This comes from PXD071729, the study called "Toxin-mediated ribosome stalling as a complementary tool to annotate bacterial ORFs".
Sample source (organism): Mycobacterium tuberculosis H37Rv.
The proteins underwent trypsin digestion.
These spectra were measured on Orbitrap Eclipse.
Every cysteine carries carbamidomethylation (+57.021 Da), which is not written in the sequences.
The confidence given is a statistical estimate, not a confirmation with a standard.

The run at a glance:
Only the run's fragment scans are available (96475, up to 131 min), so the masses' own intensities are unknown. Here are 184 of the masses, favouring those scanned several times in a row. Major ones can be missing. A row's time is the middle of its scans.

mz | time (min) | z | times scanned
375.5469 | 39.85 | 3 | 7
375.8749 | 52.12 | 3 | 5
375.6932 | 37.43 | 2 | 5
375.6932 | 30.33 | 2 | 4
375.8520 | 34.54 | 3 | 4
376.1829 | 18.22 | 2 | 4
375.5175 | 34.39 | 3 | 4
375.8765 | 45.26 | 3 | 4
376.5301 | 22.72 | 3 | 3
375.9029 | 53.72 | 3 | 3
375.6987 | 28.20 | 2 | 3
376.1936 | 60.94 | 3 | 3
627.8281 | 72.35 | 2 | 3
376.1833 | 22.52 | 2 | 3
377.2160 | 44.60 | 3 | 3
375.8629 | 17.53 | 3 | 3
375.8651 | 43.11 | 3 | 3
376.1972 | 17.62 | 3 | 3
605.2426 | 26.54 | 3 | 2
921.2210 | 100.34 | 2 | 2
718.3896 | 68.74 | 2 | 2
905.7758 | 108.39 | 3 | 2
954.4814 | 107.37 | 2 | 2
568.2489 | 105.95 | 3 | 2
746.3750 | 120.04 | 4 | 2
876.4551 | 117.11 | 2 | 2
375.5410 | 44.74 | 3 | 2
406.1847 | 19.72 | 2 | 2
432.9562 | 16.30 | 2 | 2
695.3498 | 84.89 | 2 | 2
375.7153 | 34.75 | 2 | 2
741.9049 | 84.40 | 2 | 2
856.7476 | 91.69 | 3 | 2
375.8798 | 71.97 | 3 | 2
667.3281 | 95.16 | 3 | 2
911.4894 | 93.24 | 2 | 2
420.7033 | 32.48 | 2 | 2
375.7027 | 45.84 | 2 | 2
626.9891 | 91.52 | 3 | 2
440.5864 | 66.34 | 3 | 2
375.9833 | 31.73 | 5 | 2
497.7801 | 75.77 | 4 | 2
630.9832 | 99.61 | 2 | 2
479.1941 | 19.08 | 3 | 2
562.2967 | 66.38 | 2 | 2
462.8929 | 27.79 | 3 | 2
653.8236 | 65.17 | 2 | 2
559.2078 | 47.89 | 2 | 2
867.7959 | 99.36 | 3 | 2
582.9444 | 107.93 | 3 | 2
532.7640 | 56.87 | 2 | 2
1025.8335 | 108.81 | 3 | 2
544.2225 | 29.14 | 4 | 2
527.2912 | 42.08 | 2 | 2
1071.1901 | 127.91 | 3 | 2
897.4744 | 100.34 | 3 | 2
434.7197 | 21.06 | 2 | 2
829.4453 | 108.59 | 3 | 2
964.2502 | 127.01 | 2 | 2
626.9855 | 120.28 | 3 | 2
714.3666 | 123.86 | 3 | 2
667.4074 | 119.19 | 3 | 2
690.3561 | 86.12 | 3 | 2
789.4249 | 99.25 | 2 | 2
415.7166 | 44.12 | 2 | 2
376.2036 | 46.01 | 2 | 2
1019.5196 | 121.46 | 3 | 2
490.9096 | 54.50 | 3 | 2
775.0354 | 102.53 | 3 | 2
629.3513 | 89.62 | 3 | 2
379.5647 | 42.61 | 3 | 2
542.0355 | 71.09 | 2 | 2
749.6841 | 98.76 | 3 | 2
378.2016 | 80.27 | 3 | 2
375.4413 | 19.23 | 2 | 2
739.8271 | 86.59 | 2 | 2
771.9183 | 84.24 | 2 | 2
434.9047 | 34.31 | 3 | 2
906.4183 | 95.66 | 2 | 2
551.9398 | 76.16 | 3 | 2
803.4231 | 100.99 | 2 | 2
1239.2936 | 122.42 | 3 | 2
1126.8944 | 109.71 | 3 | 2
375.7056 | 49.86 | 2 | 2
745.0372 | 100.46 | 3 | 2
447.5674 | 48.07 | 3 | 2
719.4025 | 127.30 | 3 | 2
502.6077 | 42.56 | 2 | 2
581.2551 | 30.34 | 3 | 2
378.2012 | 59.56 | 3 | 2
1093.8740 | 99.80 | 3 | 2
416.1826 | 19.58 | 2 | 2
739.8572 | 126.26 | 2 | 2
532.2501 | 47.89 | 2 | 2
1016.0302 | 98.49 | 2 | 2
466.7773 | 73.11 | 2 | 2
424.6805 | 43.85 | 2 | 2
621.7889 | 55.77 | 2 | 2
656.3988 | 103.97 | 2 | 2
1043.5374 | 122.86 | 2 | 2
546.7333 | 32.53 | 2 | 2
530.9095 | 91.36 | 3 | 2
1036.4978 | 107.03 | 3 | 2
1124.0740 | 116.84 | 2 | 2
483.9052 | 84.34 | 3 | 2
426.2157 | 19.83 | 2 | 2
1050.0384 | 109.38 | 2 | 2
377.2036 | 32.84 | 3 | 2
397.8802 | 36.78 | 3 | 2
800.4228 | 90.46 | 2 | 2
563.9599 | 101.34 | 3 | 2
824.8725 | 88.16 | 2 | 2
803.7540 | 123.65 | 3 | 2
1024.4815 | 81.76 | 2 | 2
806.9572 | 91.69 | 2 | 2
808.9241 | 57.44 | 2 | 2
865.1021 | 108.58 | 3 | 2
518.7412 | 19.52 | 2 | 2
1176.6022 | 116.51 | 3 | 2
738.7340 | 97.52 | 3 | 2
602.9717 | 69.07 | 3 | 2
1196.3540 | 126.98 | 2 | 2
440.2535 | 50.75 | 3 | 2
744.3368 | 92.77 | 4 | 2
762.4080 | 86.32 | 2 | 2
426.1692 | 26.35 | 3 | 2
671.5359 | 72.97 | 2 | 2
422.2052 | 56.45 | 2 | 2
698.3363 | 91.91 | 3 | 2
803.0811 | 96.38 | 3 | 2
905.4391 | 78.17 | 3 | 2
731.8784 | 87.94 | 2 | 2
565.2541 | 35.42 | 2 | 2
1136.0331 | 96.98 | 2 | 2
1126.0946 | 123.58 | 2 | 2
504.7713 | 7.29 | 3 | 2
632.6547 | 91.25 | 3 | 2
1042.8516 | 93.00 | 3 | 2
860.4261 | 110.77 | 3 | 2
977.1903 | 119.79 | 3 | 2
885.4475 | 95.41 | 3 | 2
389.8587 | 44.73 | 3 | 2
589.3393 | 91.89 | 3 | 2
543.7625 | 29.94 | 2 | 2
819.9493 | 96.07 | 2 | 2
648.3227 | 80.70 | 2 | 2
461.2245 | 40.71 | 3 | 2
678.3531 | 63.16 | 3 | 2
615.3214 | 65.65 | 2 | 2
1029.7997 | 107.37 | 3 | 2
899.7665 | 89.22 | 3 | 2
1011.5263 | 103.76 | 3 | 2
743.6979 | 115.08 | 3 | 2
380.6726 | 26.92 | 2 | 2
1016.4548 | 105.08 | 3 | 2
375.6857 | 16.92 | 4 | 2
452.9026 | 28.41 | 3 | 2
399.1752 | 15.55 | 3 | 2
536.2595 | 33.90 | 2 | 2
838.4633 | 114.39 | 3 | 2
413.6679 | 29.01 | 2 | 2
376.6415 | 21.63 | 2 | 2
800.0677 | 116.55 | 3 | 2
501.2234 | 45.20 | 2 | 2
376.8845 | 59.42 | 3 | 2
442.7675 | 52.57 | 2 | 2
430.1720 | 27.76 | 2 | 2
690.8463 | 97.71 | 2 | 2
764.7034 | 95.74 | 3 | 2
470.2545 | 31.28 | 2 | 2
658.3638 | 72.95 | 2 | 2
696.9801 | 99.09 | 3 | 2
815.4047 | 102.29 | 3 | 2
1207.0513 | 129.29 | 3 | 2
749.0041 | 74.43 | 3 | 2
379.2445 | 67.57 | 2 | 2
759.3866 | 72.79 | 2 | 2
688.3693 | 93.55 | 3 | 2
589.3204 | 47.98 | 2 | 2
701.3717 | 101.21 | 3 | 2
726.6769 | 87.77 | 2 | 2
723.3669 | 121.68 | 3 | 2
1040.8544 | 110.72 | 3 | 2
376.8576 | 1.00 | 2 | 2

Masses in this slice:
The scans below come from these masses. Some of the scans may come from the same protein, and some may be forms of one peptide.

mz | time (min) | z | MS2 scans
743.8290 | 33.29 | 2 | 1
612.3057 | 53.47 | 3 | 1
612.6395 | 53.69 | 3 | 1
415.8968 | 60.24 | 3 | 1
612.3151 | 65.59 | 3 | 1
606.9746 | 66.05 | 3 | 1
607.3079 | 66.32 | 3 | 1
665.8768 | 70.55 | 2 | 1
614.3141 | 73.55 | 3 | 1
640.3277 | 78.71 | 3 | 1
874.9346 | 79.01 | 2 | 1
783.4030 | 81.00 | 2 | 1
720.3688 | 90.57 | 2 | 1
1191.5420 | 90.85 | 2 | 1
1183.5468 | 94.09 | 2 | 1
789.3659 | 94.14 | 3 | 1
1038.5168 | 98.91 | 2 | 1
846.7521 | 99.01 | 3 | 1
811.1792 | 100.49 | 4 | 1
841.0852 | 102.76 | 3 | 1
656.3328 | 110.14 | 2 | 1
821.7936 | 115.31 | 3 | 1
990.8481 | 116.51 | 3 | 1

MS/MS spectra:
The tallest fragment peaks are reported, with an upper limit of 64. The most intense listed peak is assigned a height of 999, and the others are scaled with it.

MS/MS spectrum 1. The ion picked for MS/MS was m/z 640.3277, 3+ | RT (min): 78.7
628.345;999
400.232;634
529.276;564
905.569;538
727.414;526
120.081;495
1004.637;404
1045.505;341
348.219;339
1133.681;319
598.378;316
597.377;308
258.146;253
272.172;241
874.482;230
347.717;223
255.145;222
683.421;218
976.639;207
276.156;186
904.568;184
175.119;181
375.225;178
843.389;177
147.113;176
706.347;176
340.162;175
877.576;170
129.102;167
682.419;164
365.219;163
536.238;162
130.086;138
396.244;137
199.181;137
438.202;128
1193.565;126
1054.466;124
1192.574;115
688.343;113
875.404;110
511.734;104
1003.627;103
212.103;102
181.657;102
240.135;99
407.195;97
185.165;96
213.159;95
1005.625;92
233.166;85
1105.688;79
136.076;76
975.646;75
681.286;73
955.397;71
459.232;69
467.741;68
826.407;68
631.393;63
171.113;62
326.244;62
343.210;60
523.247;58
Candidates, best first:
* LGPPPDEPNQFVVEGAPR (prob. 0.99)
From: NADH-quinone oxidoreductase subunit E (nuoE, P9WIV5)
Peak assignments: 120.081 imm F, 171.113 b2, 175.119 y1, 212.103 int(PN), 255.145 y2-NH3, 272.172 y2, 340.162 int(PNQ), 343.210 y3, 365.219 b4, 400.232 y4, 407.195 int(PPPD), 529.276 y5, 536.238 int(PPPDE), 628.345 y6, 681.286 int(PDEPNQ), 688.343 b7-H2O, 706.347 b7, 727.414 y7, 826.407 y15++, 874.482 y8, 1045.505 b10, 1192.574 b11
Likely interfering peptide: VRDLLPPIVEK (2+, m/z 639.89): 147.113 y1, 276.156 y2, 375.225 y3, 597.377 b5, 682.419 y6, 904.568 b8

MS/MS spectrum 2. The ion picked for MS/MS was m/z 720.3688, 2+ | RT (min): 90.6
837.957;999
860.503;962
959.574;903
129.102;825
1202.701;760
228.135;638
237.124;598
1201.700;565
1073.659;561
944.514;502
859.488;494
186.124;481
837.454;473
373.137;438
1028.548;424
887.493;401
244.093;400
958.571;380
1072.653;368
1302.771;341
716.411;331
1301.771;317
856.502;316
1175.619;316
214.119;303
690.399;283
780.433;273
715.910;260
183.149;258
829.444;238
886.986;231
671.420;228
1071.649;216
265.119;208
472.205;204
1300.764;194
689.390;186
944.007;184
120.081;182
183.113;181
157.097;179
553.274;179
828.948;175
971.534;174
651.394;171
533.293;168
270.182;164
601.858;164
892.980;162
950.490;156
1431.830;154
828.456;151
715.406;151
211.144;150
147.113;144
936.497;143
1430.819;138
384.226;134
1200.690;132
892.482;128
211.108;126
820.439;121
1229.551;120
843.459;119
Candidates, best first:
* TYFGDGGAGLAAALR (prob. 0.90)
From: Phosphatidylglycerol--prolipoprotein diacylglyceryl transferase (lgt, P9WK93)
Peak assignments: 120.081 imm F, 237.124 a2, 265.119 b2, 671.420 y7, 856.502 y10, 971.534 y11, 1028.548 y12, 1175.619 y13

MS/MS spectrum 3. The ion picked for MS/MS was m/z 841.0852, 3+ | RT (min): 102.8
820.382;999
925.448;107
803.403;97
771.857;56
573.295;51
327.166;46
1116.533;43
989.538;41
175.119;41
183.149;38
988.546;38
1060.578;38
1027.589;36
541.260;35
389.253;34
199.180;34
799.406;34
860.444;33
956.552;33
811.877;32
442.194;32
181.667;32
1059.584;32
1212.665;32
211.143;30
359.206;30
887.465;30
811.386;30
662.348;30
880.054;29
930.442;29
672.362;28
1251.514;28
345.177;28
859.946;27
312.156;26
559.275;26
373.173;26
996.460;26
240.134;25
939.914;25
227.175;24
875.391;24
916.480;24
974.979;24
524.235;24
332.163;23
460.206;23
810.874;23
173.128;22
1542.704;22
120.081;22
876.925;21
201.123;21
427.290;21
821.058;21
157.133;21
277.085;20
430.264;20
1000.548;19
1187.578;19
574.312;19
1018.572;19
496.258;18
Candidates, best first:
* LSGSIDVPLPPEEAWMHASDLTR (prob. 0.98)
From: Toxin Rv0910 (Rv0910, P9WJ05)
Peak assignments: 173.128 a2, 175.119 y1, 183.149 int(PL-CO), 201.123 b2, 211.143 int(PL), 240.134 b3-H2O, 312.156 int(DVP), 327.166 b4-H2O, 345.177 b4, 373.173 int(GSID), 389.253 y3, 524.235 int(PPEEA), 573.295 b6, 662.348 y6, 672.362 b7, 771.857 y13++, 799.406 y7, 811.386 y14-H2O++, 811.877 y14-NH3++, 820.382 y14++, 876.925 y15++, 925.448 y16++, 930.442 y8, 974.979 y17++, 1116.533 y9, 1187.578 y10, 1542.704 y13

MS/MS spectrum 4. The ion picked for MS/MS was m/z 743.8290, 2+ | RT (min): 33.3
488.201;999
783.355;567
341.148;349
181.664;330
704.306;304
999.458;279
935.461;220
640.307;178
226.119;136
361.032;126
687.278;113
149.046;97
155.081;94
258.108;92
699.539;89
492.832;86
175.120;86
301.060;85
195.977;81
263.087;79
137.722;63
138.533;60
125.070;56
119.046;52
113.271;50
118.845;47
Candidates, best first:
* KNDM(+15.99)QAPPTPGADE (prob. 0.60)
From: NADH-quinone oxidoreductase subunit E (nuoE, P9WIV5), if the peptide is right
Peak assignments: 155.081 int(PG), 226.119 b2-NH3, 263.087 y2, 341.148 b3-NH3, 488.201 y5, 640.307 b6-CH4SO, 687.278 b6-NH3, 704.306 b6, 783.355 y8, 935.461 b9-CH4SO, 999.458 b9

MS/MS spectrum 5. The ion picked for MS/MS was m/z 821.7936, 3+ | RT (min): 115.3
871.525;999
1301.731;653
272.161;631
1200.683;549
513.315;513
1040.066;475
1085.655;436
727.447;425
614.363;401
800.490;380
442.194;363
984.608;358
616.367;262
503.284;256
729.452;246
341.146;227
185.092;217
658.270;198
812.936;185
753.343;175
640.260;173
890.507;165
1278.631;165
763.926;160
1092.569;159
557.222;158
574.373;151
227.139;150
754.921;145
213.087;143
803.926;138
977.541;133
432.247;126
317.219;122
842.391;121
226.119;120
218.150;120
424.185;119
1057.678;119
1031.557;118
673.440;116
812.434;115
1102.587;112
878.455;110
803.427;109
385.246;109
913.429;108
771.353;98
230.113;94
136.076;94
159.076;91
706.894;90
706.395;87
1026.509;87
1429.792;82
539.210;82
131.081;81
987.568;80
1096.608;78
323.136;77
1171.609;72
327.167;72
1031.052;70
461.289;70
Candidates, best first:
* SALLPLLHLVQGEDSYLTPAGLR (prob. 0.99)
From: NADH-quinone oxidoreductase subunit E (nuoE, P9WIV5)
Peak assignments: 131.081 a2, 136.076 imm Y, 159.076 b2, 226.119 int(PAG), 272.161 b3, 327.167 int(TPAG), 385.246 b4, 461.289 int(PLLH), 513.315 y5, 574.373 int(PLLHL), 614.363 y6, 673.440 int(PLLHLV), 727.447 y7, 878.455 y16++, 890.507 y8, 977.541 y9, 1031.052 y19-H2O++, 1031.557 y19-NH3++, 1040.066 y19++, 1057.678 b10, 1092.569 y10, 1096.608 y20++, 1278.631 y12

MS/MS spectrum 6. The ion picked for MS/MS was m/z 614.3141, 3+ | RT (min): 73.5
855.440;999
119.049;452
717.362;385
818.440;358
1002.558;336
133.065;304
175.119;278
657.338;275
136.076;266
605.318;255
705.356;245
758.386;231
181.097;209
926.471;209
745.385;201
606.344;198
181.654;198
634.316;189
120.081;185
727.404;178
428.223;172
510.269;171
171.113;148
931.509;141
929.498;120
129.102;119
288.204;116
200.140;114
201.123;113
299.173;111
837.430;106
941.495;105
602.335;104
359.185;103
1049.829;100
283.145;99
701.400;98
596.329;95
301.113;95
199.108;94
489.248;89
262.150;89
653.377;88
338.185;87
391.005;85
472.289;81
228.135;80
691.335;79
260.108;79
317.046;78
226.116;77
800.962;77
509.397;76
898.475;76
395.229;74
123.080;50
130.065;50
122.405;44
Candidates, best first:
* M(+15.99)KVNIDPTAPTFATYR (prob. 0.99)
From: Conserved protein (Rv2683, I6X540)
Peak assignments: 120.081 imm F, 136.076 imm Y, 175.119 y1, 338.185 y2, 359.185 b6++, 428.223 y7++, 489.248 b4, 510.269 y4, 602.335 b5, 657.338 y5, 717.362 b6, 758.386 y6, 837.430 y7-H2O, 855.440 y7, 926.471 y8

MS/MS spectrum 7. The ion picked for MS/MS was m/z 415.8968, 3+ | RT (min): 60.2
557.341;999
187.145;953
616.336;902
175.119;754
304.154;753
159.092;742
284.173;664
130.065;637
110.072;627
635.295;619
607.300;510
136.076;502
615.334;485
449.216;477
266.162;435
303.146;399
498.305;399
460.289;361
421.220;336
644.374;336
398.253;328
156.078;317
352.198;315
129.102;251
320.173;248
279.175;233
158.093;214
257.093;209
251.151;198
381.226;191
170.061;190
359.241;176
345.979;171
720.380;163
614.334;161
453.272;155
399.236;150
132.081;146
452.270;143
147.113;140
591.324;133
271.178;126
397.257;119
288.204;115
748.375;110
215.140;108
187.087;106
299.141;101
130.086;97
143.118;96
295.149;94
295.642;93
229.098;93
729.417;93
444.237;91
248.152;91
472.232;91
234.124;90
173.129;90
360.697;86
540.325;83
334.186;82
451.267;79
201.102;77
Candidates, best first:
* YREWLTIHK (prob. 0.99)
From: Toxin Rv0910 (Rv0910, P9WJ05)
Peak assignments: 110.072 imm H, 129.102 y1-H2O, 130.086 y1-NH3, 136.076 imm Y, 147.113 y1, 159.092 imm W, 266.162 y2-H2O, 284.173 y2, 303.146 b2-NH3, 320.173 b2, 334.186 int(TIH-H2O), 352.198 int(TIH), 397.257 y3, 399.236 y6++, 421.220 a3, 449.216 b3, 472.232 int(REW), 498.305 y4, 607.300 a4, 635.295 b4, 720.380 a5, 748.375 b5
Likely interfering peptide: WSPTALR (2+, m/z 415.73): 175.119 y1, 288.204 y2, 359.241 y3, 460.289 y4, 557.341 y5, 644.374 y6

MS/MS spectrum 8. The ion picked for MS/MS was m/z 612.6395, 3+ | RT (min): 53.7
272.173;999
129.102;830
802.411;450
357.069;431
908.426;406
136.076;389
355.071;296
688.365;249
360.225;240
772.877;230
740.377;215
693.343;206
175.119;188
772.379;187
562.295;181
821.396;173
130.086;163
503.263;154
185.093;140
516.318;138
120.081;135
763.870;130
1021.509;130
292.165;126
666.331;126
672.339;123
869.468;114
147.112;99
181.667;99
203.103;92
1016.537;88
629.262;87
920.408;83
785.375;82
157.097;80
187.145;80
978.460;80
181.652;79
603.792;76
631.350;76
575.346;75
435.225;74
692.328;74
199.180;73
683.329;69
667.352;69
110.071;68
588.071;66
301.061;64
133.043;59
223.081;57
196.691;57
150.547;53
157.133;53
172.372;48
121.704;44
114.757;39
Candidates, best first:
* YKPPEGM(+15.99)TLNGDGVGGVK with an M+1 precursor (prob. 0.99)
From: Toxin Rv0910 (Rv0910, P9WJ05)
Peak assignments: 129.102 y1-H2O, 130.086 y1-NH3, 136.076 imm Y, 147.112 y1, 292.165 b2, 360.225 y4, 516.318 y6, 629.262 int(PPEGM(+15.99)T), 631.350 y7, 672.339 b6, 688.365 y8, 740.377 y16-CH4SO++, 763.870 y16-NH3++, 772.379 y16++, 772.877 y16++ isotope, 785.375 y9-NH3, 802.411 y9, 920.408 b8, 1016.537 y11

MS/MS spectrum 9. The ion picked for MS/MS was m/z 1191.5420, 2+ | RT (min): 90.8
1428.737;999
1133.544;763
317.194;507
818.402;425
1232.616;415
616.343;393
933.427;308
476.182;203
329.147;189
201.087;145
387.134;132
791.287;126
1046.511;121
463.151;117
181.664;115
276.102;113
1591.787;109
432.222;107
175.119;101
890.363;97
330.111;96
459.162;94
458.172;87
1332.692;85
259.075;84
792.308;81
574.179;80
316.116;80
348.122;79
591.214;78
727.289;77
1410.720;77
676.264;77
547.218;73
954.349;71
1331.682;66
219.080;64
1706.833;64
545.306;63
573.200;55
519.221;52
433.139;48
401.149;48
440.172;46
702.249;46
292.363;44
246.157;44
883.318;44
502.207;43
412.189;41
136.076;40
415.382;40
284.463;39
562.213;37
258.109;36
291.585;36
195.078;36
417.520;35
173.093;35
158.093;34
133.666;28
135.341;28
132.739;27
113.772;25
Candidates, best first:
* AEQM(+15.99)AEDYPVVSIDSDALDAAR (prob. 0.99)
From: Conserved protein (Rv2683, I6X540)
Peak assignments: 136.076 imm Y, 158.093 y1-NH3, 173.093 a2, 175.119 y1, 201.087 b2, 219.080 int(M(+15.99)A), 246.157 y2, 258.109 int(EQ), 276.102 int(QM(+15.99)), 316.116 int(AED), 317.194 y3, 329.147 b3, 330.111 int(M(+15.99)AE-H2O), 348.122 int(M(+15.99)AE), 432.222 y4, 458.172 b4-H2O, 463.151 int(M(+15.99)AED), 476.182 b4, 519.221 a5, 545.306 y5, 547.218 b5, 616.343 y6, 676.264 b6, 727.289 b7-CH4SO, 791.287 b7, 818.402 y8, 933.427 y9, 954.349 b8, 1046.511 y10, 1133.544 y11, 1232.616 y12, 1331.682 y13, 1332.692 y13 isotope, 1410.720 y14-H2O, 1428.737 y14, 1591.787 y15, 1706.833 y16

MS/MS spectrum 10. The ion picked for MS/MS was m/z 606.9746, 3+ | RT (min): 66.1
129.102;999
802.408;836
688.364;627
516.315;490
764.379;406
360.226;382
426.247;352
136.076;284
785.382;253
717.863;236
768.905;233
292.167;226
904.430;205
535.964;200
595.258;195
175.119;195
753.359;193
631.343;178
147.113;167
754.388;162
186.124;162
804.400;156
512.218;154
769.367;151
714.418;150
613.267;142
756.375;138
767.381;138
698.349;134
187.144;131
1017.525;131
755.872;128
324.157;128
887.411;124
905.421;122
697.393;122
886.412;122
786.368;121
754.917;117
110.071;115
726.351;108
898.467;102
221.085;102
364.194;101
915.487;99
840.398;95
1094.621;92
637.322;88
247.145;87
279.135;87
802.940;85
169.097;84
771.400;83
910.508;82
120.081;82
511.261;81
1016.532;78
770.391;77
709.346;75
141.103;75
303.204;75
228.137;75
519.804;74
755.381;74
Candidates, best first:
* YKPPEGMTLNGDGVGGVK (prob. 0.99)
From: Toxin Rv0910 (Rv0910, P9WJ05)
Peak assignments: 129.102 y1-H2O, 136.076 imm Y, 147.113 y1, 228.137 int(LN), 292.167 b2, 303.204 y3, 324.157 int(PPE), 360.226 y4, 512.218 int(PPEGM), 516.315 y6, 613.267 int(PPEGMT), 631.343 y7, 688.364 y8, 755.381 y16-H2O++, 755.872 y16-NH3++, 756.375 y16-NH3++ isotope, 764.379 y16++, 785.382 y9-NH3, 802.408 y9, 886.412 b8-H2O, 887.411 b8-H2O isotope, 898.467 y10-NH3, 904.430 b8, 915.487 y10, 1016.532 y11

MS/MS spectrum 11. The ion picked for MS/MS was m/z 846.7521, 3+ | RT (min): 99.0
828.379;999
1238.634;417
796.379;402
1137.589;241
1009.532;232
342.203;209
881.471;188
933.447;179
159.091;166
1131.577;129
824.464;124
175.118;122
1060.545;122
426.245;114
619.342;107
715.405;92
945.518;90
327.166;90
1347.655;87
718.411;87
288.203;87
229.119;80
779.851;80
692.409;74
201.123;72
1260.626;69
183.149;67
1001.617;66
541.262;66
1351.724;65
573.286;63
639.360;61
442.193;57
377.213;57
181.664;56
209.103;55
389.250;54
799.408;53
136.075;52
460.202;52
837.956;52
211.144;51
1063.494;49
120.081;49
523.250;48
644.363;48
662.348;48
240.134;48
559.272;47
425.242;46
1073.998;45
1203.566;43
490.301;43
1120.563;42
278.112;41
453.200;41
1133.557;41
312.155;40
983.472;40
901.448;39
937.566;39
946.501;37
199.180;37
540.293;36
Candidates, best first:
* LSGSIDVPLPPEEAWM(+15.99)HASDLTR with an M+1 precursor (prob. 0.85)
From: Toxin Rv0910 (Rv0910, P9WJ05)
Peak assignments: 159.091 imm W, 175.118 y1, 201.123 b2, 240.134 b3-H2O, 312.155 int(DVP), 327.166 b4-H2O, 389.250 y3, 425.242 int(IDVP), 453.200 int(PPEE), 573.286 b6, 662.348 y6, 779.851 y13++, 796.379 y14-CH4SO++, 799.408 y7, 828.379 y14++, 901.448 y16-CH4SO++, 933.447 y16++, 1203.566 y10

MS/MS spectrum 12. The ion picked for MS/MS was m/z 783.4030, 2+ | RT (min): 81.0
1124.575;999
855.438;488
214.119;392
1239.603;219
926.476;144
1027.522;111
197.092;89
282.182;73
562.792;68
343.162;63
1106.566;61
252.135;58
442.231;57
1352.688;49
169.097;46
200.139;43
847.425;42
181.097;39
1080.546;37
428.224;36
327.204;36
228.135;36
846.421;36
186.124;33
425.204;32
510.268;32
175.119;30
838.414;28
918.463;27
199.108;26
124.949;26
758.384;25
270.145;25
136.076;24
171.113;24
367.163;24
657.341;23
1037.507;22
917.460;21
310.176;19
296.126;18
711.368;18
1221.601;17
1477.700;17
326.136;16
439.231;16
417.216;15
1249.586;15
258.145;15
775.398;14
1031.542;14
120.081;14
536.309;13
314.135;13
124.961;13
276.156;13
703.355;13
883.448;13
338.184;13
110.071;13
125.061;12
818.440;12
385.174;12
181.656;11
Against scan 6, the neutral mass is about 275.13 Da lighter. Recurring here: that scan's y1, y2, y4, y5, y6, y7, y7++ and y8. Moved by the same mass: scan 6's b4 to 214.119 (b2 here), b5 to 327.204 (b3 here), b6 to 442.231 (b4 here).
Candidates, best first:
* VNIDPTAPTFATYR (prob. 0.99)
From: Conserved protein (Rv2683, I6X540)
Peak assignments: 120.081 imm F, 136.076 imm Y, 169.097 int(AP), 171.113 int(PT-CO), 175.119 y1, 181.097 int(PT-H2O), 186.124 a2, 197.092 b2-NH3, 199.108 int(PT), 200.139 int(NI-CO), 214.119 b2, 228.135 int(NI), 252.135 int(PTA-H2O), 270.145 int(PTA), 296.126 int(DPT-H2O), 310.176 b3-NH3, 314.135 int(DPT), 327.204 b3, 338.184 y2, 343.162 int(NID), 385.174 int(DPTA), 417.216 int(APTF), 425.204 b4-NH3, 428.224 y7++, 439.231 y3, 442.231 b4, 510.268 y4, 562.792 y10++, 657.341 y5, 711.368 b7, 758.384 y6, 838.414 y7-NH3, 855.438 y7, 926.476 y8, 1027.522 y9, 1106.566 y10-H2O, 1124.575 y10, 1221.601 y11-H2O, 1239.603 y11, 1352.688 y12

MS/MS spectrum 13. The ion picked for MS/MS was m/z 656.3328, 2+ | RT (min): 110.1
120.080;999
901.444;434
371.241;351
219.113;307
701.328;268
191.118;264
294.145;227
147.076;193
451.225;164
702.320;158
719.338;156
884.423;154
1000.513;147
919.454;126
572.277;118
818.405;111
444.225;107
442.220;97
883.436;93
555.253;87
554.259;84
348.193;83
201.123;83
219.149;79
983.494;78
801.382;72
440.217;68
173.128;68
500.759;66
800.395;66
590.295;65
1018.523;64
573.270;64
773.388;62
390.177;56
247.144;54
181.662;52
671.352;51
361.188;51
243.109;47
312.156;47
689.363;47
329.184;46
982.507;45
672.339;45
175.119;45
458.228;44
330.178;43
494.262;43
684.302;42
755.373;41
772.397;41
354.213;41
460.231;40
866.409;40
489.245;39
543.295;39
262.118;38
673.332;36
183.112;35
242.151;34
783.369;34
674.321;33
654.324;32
Candidates, best first:
* ESLQNFVTVFAG (prob. 0.99)
From: Toxin Rv0910 (Rv0910, P9WJ05)
Peak assignments: 120.080 imm F, 147.076 y2, 173.128 int(SL-CO), 183.112 int(SL-H2O), 191.118 int(FA-CO), 201.123 int(SL), 219.113 int(FA), 219.149 int(FV-CO), 242.151 int(LQ), 243.109 int(QN), 247.144 int(FV), 262.118 int(NF), 294.145 y3, 312.156 b3-H2O, 329.184 int(SLQ), 348.193 int(FVT), 361.188 int(NFV), 390.177 int(QNF), 440.217 b4-H2O, 458.228 b4, 489.245 int(QNFV), 494.262 y5, 554.259 b5-H2O, 701.328 b6-H2O, 719.338 b6, 800.395 b7-H2O, 801.382 b7-NH3, 818.405 b7, 901.444 b8-H2O, 919.454 b8, 982.507 y9, 1000.513 b9-H2O, 1018.523 b9

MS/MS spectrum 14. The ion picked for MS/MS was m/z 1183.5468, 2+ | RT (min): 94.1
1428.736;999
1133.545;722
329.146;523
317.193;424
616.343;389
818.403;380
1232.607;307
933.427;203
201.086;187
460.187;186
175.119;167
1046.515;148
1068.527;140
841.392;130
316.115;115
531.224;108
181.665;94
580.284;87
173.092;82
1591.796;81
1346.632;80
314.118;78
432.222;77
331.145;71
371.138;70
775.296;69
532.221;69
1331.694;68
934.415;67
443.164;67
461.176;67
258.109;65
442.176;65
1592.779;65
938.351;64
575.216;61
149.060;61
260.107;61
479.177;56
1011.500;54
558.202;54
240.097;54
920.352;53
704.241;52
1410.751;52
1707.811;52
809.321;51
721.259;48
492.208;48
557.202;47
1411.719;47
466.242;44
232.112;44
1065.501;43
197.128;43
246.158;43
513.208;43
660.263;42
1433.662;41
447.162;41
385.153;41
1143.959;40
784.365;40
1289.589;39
Against scan 9, this peptide measures about 15.99 Da lighter. Shared peaks include that scan's y8, y9, y10, y11, y12, y13, y14 and y15. Shifted by that mass: that scan's b4 to 460.187, b5 to 531.224, b6 to 660.263, b7 to 775.296, b8 to 938.351.
Candidates, best first:
* AEQMAEDYPVVSIDSDALDAAR (prob. 0.99)
From: Conserved protein (Rv2683, I6X540)
Peak assignments: 173.092 a2, 175.119 y1, 197.128 int(PV), 201.086 b2, 232.112 int(QM-CO), 240.097 int(EQ-H2O), 246.158 y2, 258.109 int(EQ), 260.107 int(QM), 316.115 int(AED), 317.193 y3, 329.146 b3, 331.145 int(QMA), 432.222 y4, 442.176 b4-H2O, 443.164 b4-NH3, 460.187 b4, 479.177 int(AEDY), 513.208 b5-H2O, 531.224 b5, 616.343 y6, 660.263 b6, 775.296 b7, 818.403 y8, 920.352 b8-H2O, 933.427 y9, 938.351 b8, 1046.515 y10, 1133.545 y11, 1232.607 y12, 1331.694 y13, 1411.719 y14-NH3, 1428.736 y14, 1433.662 b13, 1591.796 y15

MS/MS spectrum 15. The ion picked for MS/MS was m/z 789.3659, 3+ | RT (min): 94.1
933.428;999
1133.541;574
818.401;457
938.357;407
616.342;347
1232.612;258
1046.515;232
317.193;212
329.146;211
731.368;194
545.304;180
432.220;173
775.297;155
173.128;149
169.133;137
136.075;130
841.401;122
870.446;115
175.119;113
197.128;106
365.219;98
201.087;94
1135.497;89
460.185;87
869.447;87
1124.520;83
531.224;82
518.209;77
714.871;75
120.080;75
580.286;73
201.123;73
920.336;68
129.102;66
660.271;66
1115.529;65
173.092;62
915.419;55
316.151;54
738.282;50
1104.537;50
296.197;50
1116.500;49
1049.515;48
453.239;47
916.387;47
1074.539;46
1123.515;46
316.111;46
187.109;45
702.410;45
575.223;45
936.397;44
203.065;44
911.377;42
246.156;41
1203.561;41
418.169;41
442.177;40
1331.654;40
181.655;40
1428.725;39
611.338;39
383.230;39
The same neutral mass as scan 14, at another charge and at about the same time. The peaks in common include that scan's y4, y6, y8, y9, y10, y11, y12 and y14.
Candidates, best first:
* AEQMAEDYPVVSIDSDALDAAR (prob. 0.99)
From: Conserved protein (Rv2683, I6X540)
Peak assignments: 136.075 imm Y, 169.133 int(PV-CO), 173.092 a2, 173.128 int(SI-CO), 175.119 y1, 187.109 int(VS), 197.128 int(PV), 201.087 b2, 201.123 int(SI), 203.065 int(DS), 246.156 y2, 296.197 int(PVV), 316.111 int(AED), 316.151 int(SID), 317.193 y3, 329.146 b3, 383.230 int(PVVS), 432.220 y4, 442.177 b4-H2O, 460.185 b4, 531.224 b5, 545.304 y5, 611.338 int(PVVSID), 616.342 y6, 660.271 b6, 714.871 y14++, 731.368 y7, 775.297 b7, 818.401 y8, 915.419 y9-H2O, 933.428 y9, 938.357 b8, 1046.515 y10, 1115.529 y11-H2O, 1133.541 y11, 1232.612 y12, 1428.725 y14

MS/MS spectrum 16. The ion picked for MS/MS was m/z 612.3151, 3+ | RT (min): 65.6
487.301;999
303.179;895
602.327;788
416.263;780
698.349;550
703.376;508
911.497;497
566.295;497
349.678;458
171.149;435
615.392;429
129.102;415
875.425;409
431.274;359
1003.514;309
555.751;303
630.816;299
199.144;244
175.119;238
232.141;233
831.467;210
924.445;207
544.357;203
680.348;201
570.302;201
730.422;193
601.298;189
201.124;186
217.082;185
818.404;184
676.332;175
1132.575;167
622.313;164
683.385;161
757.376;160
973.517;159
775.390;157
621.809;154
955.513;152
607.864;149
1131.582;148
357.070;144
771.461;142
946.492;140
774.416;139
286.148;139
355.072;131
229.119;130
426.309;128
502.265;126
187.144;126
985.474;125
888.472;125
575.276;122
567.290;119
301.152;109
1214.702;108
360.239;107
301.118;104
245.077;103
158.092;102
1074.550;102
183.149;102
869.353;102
Candidates, best first:
* RGQVEILDPEPPEEAR (prob. 0.90)
From: Ferredoxin Fdx (fdx, P71820)
Peak assignments: 158.092 y1-NH3, 175.119 y1, 301.152 y5++, 349.678 y6++, 570.302 b5, 601.298 y5, 683.385 b6, 698.349 y6, 911.497 b8, 924.445 y8
Likely interfering peptide: KVVVTKDETTIVEGAGDTDAIAGR (4+, m/z 612.08): 232.141 y2, 303.179 y3, 416.263 y4, 426.309 b4, 487.301 y5, 602.327 y6, 703.376 y7, 818.404 y8, 875.425 y9, 1214.702 b11

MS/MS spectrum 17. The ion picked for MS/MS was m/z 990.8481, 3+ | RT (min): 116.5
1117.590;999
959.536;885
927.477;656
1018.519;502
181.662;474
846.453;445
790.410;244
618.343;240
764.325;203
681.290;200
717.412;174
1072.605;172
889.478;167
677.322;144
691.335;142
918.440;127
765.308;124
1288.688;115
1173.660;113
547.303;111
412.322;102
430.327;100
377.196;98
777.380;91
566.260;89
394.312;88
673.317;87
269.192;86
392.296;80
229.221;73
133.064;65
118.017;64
Candidates, best first:
* DVLPDHLVEVPPANADDTIIEVAAVMAR (prob. 0.99)
From: Conserved protein (Rv2683, I6X540)
Peak assignments: 377.196 y3, 547.303 y5, 566.260 int(PPANAD), 618.343 y6, 677.322 b6, 717.412 y7, 790.410 b7, 846.453 y8, 889.478 b8, 927.477 y18++, 959.536 y9, 1018.519 b9, 1072.605 y10, 1117.590 b10, 1173.660 y11, 1288.688 y12

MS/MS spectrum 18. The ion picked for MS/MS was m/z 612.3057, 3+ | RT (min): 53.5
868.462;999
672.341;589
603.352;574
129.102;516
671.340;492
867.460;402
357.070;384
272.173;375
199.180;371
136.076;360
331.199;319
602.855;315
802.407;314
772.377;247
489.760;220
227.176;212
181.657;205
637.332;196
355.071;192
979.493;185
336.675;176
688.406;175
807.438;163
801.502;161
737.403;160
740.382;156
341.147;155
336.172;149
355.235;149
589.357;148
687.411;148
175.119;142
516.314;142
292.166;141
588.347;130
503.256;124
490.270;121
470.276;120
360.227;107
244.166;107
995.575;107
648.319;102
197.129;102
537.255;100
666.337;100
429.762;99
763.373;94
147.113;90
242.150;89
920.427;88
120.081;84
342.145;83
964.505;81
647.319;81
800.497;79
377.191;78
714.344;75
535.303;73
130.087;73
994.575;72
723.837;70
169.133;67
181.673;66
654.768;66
Relative to scan 10, this peptide measures about 15.99 Da heavier. Shared peaks include that scan's b2, y1, y4, y6 and y9. Shifted by that mass, divided by the ion's charge: that scan's b8 to 920.427, y16++ to 772.377.
Candidates, best first:
* YKPPEGM(+15.99)TLNGDGVGGVK (prob. 0.90)
From: Toxin Rv0910 (Rv0910, P9WJ05)
Peak assignments: 129.102 y1-H2O, 130.087 y1-NH3, 136.076 imm Y, 147.113 y1, 292.166 b2, 336.172 y8-NH3++, 336.675 b6++, 360.227 y4, 516.314 y6, 671.340 y8-NH3, 672.341 b6, 723.837 y15++, 740.382 y16-CH4SO++, 763.373 y16-H2O++, 772.377 y16++, 802.407 y9, 920.427 b8
Likely interfering peptide: QVGHIVLAAASR (2+, m/z 611.36): 175.119 y1, 535.303 b5, 588.347 y6, 800.497 y8, 994.575 y10

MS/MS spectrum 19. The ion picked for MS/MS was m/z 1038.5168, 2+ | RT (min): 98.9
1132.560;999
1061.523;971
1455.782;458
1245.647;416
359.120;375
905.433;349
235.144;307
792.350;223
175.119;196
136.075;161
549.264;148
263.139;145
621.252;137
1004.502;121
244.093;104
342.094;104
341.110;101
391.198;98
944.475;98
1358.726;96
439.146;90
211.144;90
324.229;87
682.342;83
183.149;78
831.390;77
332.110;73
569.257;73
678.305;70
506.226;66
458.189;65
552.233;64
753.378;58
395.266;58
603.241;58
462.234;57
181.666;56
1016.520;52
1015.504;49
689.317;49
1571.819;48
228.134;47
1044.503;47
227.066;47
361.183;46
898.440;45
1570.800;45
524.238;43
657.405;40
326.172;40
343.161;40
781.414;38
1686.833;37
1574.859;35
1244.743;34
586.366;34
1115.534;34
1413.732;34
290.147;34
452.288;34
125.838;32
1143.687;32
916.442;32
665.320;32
Candidates, best first:
* YVQDDPLLAGVLNESTADR (prob. 0.99)
From: Conserved protein (Rv2683, I6X540)
Peak assignments: 136.075 imm Y, 175.119 y1, 183.149 int(PL-CO), 211.144 int(PL), 228.134 int(VQ), 235.144 a2, 244.093 int(QD), 263.139 b2, 290.147 y2, 324.229 int(PLL), 326.172 int(DPL), 343.161 int(VQD), 359.120 int(QDD), 361.183 y3, 391.198 b3, 395.266 int(PLLA), 452.288 int(PLLAG), 458.189 int(VQDD), 462.234 y4, 506.226 b4, 549.264 y5, 603.241 b5-H2O, 621.252 b5, 678.305 y6, 792.350 y7, 831.390 b7, 898.440 y17-H2O++, 905.433 y8, 944.475 b8, 1004.502 y9, 1015.504 b9, 1044.503 y10-NH3, 1061.523 y10, 1115.534 y11-NH3, 1132.560 y11, 1245.647 y12, 1358.726 y13, 1455.782 y14, 1570.800 y15

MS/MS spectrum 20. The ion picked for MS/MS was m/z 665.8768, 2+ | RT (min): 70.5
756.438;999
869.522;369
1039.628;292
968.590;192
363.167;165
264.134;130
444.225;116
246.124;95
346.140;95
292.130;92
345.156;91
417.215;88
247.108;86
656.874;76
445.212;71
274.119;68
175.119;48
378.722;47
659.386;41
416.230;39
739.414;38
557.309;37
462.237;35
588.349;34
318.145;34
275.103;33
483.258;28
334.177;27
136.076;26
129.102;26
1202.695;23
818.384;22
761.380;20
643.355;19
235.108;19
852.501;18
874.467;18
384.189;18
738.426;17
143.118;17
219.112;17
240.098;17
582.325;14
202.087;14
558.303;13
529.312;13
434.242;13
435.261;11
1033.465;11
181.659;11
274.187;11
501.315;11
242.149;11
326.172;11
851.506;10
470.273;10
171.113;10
Candidates, best first:
* QYAVLPASQVVR (prob. 0.99)
From: Conserved protein (Rv2683, I6X540)
Peak assignments: 136.076 imm Y, 143.118 int(AV-CO), 171.113 int(AV), 175.119 y1, 235.108 int(YA), 264.134 a2, 274.119 b2-H2O, 274.187 y2, 275.103 b2-NH3, 292.130 b2, 334.177 int(YAV), 345.156 b3-H2O, 346.140 b3-NH3, 363.167 b3, 378.722 y7++, 384.189 int(PASQ), 434.242 a4, 435.261 y8++, 444.225 b4-H2O, 445.212 b4-NH3, 462.237 b4, 483.258 int(PASQV), 501.315 y4, 557.309 b5-H2O, 582.325 int(PASQVV), 588.349 y5, 656.874 prec-H2O++, 659.386 y6, 738.426 y7-H2O, 739.414 y7-NH3, 756.438 y7, 851.506 y8-H2O, 852.501 y8-NH3, 869.522 y8, 968.590 y9, 1039.628 y10, 1202.695 y11

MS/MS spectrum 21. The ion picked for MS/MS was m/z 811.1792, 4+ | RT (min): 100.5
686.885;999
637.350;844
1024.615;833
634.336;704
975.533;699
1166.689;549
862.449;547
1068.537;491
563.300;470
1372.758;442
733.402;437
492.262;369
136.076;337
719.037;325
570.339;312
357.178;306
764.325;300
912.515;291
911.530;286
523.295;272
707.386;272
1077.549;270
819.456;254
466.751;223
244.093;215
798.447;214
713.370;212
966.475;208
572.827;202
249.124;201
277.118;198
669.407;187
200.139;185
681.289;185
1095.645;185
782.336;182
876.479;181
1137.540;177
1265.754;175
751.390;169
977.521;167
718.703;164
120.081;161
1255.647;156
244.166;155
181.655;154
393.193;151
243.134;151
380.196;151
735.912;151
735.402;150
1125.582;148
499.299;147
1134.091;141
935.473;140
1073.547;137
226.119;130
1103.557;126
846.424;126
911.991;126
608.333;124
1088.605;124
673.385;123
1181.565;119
Candidates, best first:
* VRDVLPDHLVEVPPANADDTIIEVAAVM(+15.99)AR (prob. 0.99)
From: Conserved protein (Rv2683, I6X540)
Peak assignments: 120.081 b2-NH3++, 243.134 int(IE), 380.196 int(PPAN), 393.193 y3, 466.751 b8++, 492.262 y4, 499.299 y5-CH4SO, 523.295 b9++, 563.300 y5, 570.339 y6-CH4SO, 572.827 b10++, 608.333 b17+++, 634.336 y6, 637.350 b11++, 669.407 y7-CH4SO, 686.885 b12++, 718.703 b20+++, 719.037 b20+++ isotope, 733.402 y7, 798.447 y8-CH4SO, 819.456 b15++, 862.449 y8, 876.479 b16++, 911.530 y9-CH4SO, 911.991 b17++, 935.473 y18++, 975.533 y9, 1068.537 b20-H2O++, 1077.549 b20++, 1125.582 b21-NH3++, 1134.091 b21++, 1372.758 b12
Likely interfering peptide: NELVAAPVLNAELLR (2+, m/z 811.47): 244.093 b2, 357.178 b3, 1024.615 y9, 1166.689 y11, 1265.754 y12

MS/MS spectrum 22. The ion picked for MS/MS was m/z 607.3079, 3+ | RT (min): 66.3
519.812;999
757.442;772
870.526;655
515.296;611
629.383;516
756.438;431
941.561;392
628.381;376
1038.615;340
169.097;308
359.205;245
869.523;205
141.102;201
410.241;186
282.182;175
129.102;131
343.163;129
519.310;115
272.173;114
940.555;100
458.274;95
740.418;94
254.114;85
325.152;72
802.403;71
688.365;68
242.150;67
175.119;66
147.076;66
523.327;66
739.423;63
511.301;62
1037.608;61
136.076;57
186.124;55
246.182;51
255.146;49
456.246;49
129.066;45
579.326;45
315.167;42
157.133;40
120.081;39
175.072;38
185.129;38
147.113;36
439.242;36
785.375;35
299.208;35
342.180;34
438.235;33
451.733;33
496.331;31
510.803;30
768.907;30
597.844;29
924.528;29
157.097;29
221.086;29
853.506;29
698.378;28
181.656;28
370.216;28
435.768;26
Candidates, best first:
* YKPPEGMTLNGDGVGGVK with an M+1 precursor (prob. 0.50)
From: Toxin Rv0910 (Rv0910, P9WJ05), if the peptide is right
Peak assignments: 129.102 y1-H2O, 136.076 imm Y, 147.113 y1, 246.182 y2, 688.365 y8, 785.375 b7-H2O, 802.403 y9

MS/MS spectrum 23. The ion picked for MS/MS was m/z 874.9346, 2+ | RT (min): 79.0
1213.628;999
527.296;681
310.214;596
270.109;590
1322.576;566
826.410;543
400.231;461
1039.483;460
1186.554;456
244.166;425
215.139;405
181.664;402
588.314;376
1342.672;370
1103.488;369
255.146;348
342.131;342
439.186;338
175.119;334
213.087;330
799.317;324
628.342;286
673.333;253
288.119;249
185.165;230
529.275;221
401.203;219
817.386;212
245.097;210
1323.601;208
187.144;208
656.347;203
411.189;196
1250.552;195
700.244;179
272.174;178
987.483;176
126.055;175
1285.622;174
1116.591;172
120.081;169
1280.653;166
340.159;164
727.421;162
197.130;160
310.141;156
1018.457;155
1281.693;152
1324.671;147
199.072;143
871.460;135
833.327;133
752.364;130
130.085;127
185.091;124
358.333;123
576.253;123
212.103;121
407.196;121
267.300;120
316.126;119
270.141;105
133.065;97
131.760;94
Relative to scan 1, this peptide measures about 170.11 Da lighter. Recurring here: scan 1's y1, y2, y4, y5, y6, y7 and y15++.
Candidates, best first:
* PPPDEPNQFVVEGAPR (prob. 0.99)
From: NADH-quinone oxidoreductase subunit E (nuoE, P9WIV5)
Peak assignments: 120.081 imm F, 175.119 y1, 255.146 y2-NH3, 272.174 y2, 310.141 int(PPD), 342.131 int(PDE), 400.231 y4, 407.196 b4, 439.186 int(PPDE), 529.275 y5, 628.342 y6, 727.421 y7, 817.386 y15-H2O++, 826.410 y15++, 1116.591 y10, 1213.628 y11, 1324.671 y12-H2O, 1342.672 y12

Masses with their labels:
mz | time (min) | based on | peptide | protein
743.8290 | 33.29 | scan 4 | KNDM(+15.99)QAPPTPGADE (uncertain) | nuoE, if the peptide is right
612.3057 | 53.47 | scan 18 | YKPPEGM(+15.99)TLNGDGVGGVK | Rv0910
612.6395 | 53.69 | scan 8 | YKPPEGM(+15.99)TLNGDGVGGVK with an M+1 precursor | Rv0910
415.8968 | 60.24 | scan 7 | YREWLTIHK | Rv0910
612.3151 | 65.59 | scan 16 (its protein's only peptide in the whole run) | RGQVEILDPEPPEEAR | fdx (rests on one peptide)
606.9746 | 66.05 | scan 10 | YKPPEGMTLNGDGVGGVK | Rv0910
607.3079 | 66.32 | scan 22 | YKPPEGMTLNGDGVGGVK with an M+1 precursor (only a guess) | Rv0910, if the peptide is right
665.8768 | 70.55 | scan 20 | QYAVLPASQVVR | Conserved protein (I6X540)
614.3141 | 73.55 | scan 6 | M(+15.99)KVNIDPTAPTFATYR | Conserved protein (I6X540)
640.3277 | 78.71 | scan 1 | LGPPPDEPNQFVVEGAPR | nuoE
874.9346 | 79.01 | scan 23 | PPPDEPNQFVVEGAPR | nuoE
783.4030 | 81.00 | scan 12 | VNIDPTAPTFATYR | Conserved protein (I6X540)
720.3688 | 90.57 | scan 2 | TYFGDGGAGLAAALR | lgt
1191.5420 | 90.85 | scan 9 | AEQM(+15.99)AEDYPVVSIDSDALDAAR | Conserved protein (I6X540)
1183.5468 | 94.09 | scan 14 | AEQMAEDYPVVSIDSDALDAAR | Conserved protein (I6X540)
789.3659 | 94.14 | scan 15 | AEQMAEDYPVVSIDSDALDAAR | Conserved protein (I6X540)
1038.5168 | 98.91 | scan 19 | YVQDDPLLAGVLNESTADR | Conserved protein (I6X540)
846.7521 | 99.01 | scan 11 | LSGSIDVPLPPEEAWM(+15.99)HASDLTR with an M+1 precursor | Rv0910
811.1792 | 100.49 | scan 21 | VRDVLPDHLVEVPPANADDTIIEVAAVM(+15.99)AR | Conserved protein (I6X540)
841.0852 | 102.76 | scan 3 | LSGSIDVPLPPEEAWMHASDLTR | Rv0910
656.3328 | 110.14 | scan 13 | ESLQNFVTVFAG | Rv0910
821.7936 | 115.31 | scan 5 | SALLPLLHLVQGEDSYLTPAGLR | nuoE
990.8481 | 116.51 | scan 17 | DVLPDHLVEVPPANADDTIIEVAAVMAR | Conserved protein (I6X540)

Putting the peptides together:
- Scans 1, 5 and 23: 3 peptides of NADH-quinone oxidoreductase subunit E (nuoE, P9WIV5). These scans cover residues 13-30 and 56-78 of its 252 residues. Scan 4 may belong here too.
- Scans 3, 7, 8, 10, 11, 13 and 18: 4 peptides of Toxin Rv0910 (Rv0910, P9WJ05). These scans cover residues 4-35, 71-88 and 133-144 of its 144 residues. Scan 22 may belong here too.
- Scans 6, 9, 12, 14, 15, 17, 19, 20 and 21: 7 peptides of Conserved protein (Rv2683, I6X540). These scans cover residues 1-16, 21-42, 61-72, 78-96 and 106-135 of its 165 residues.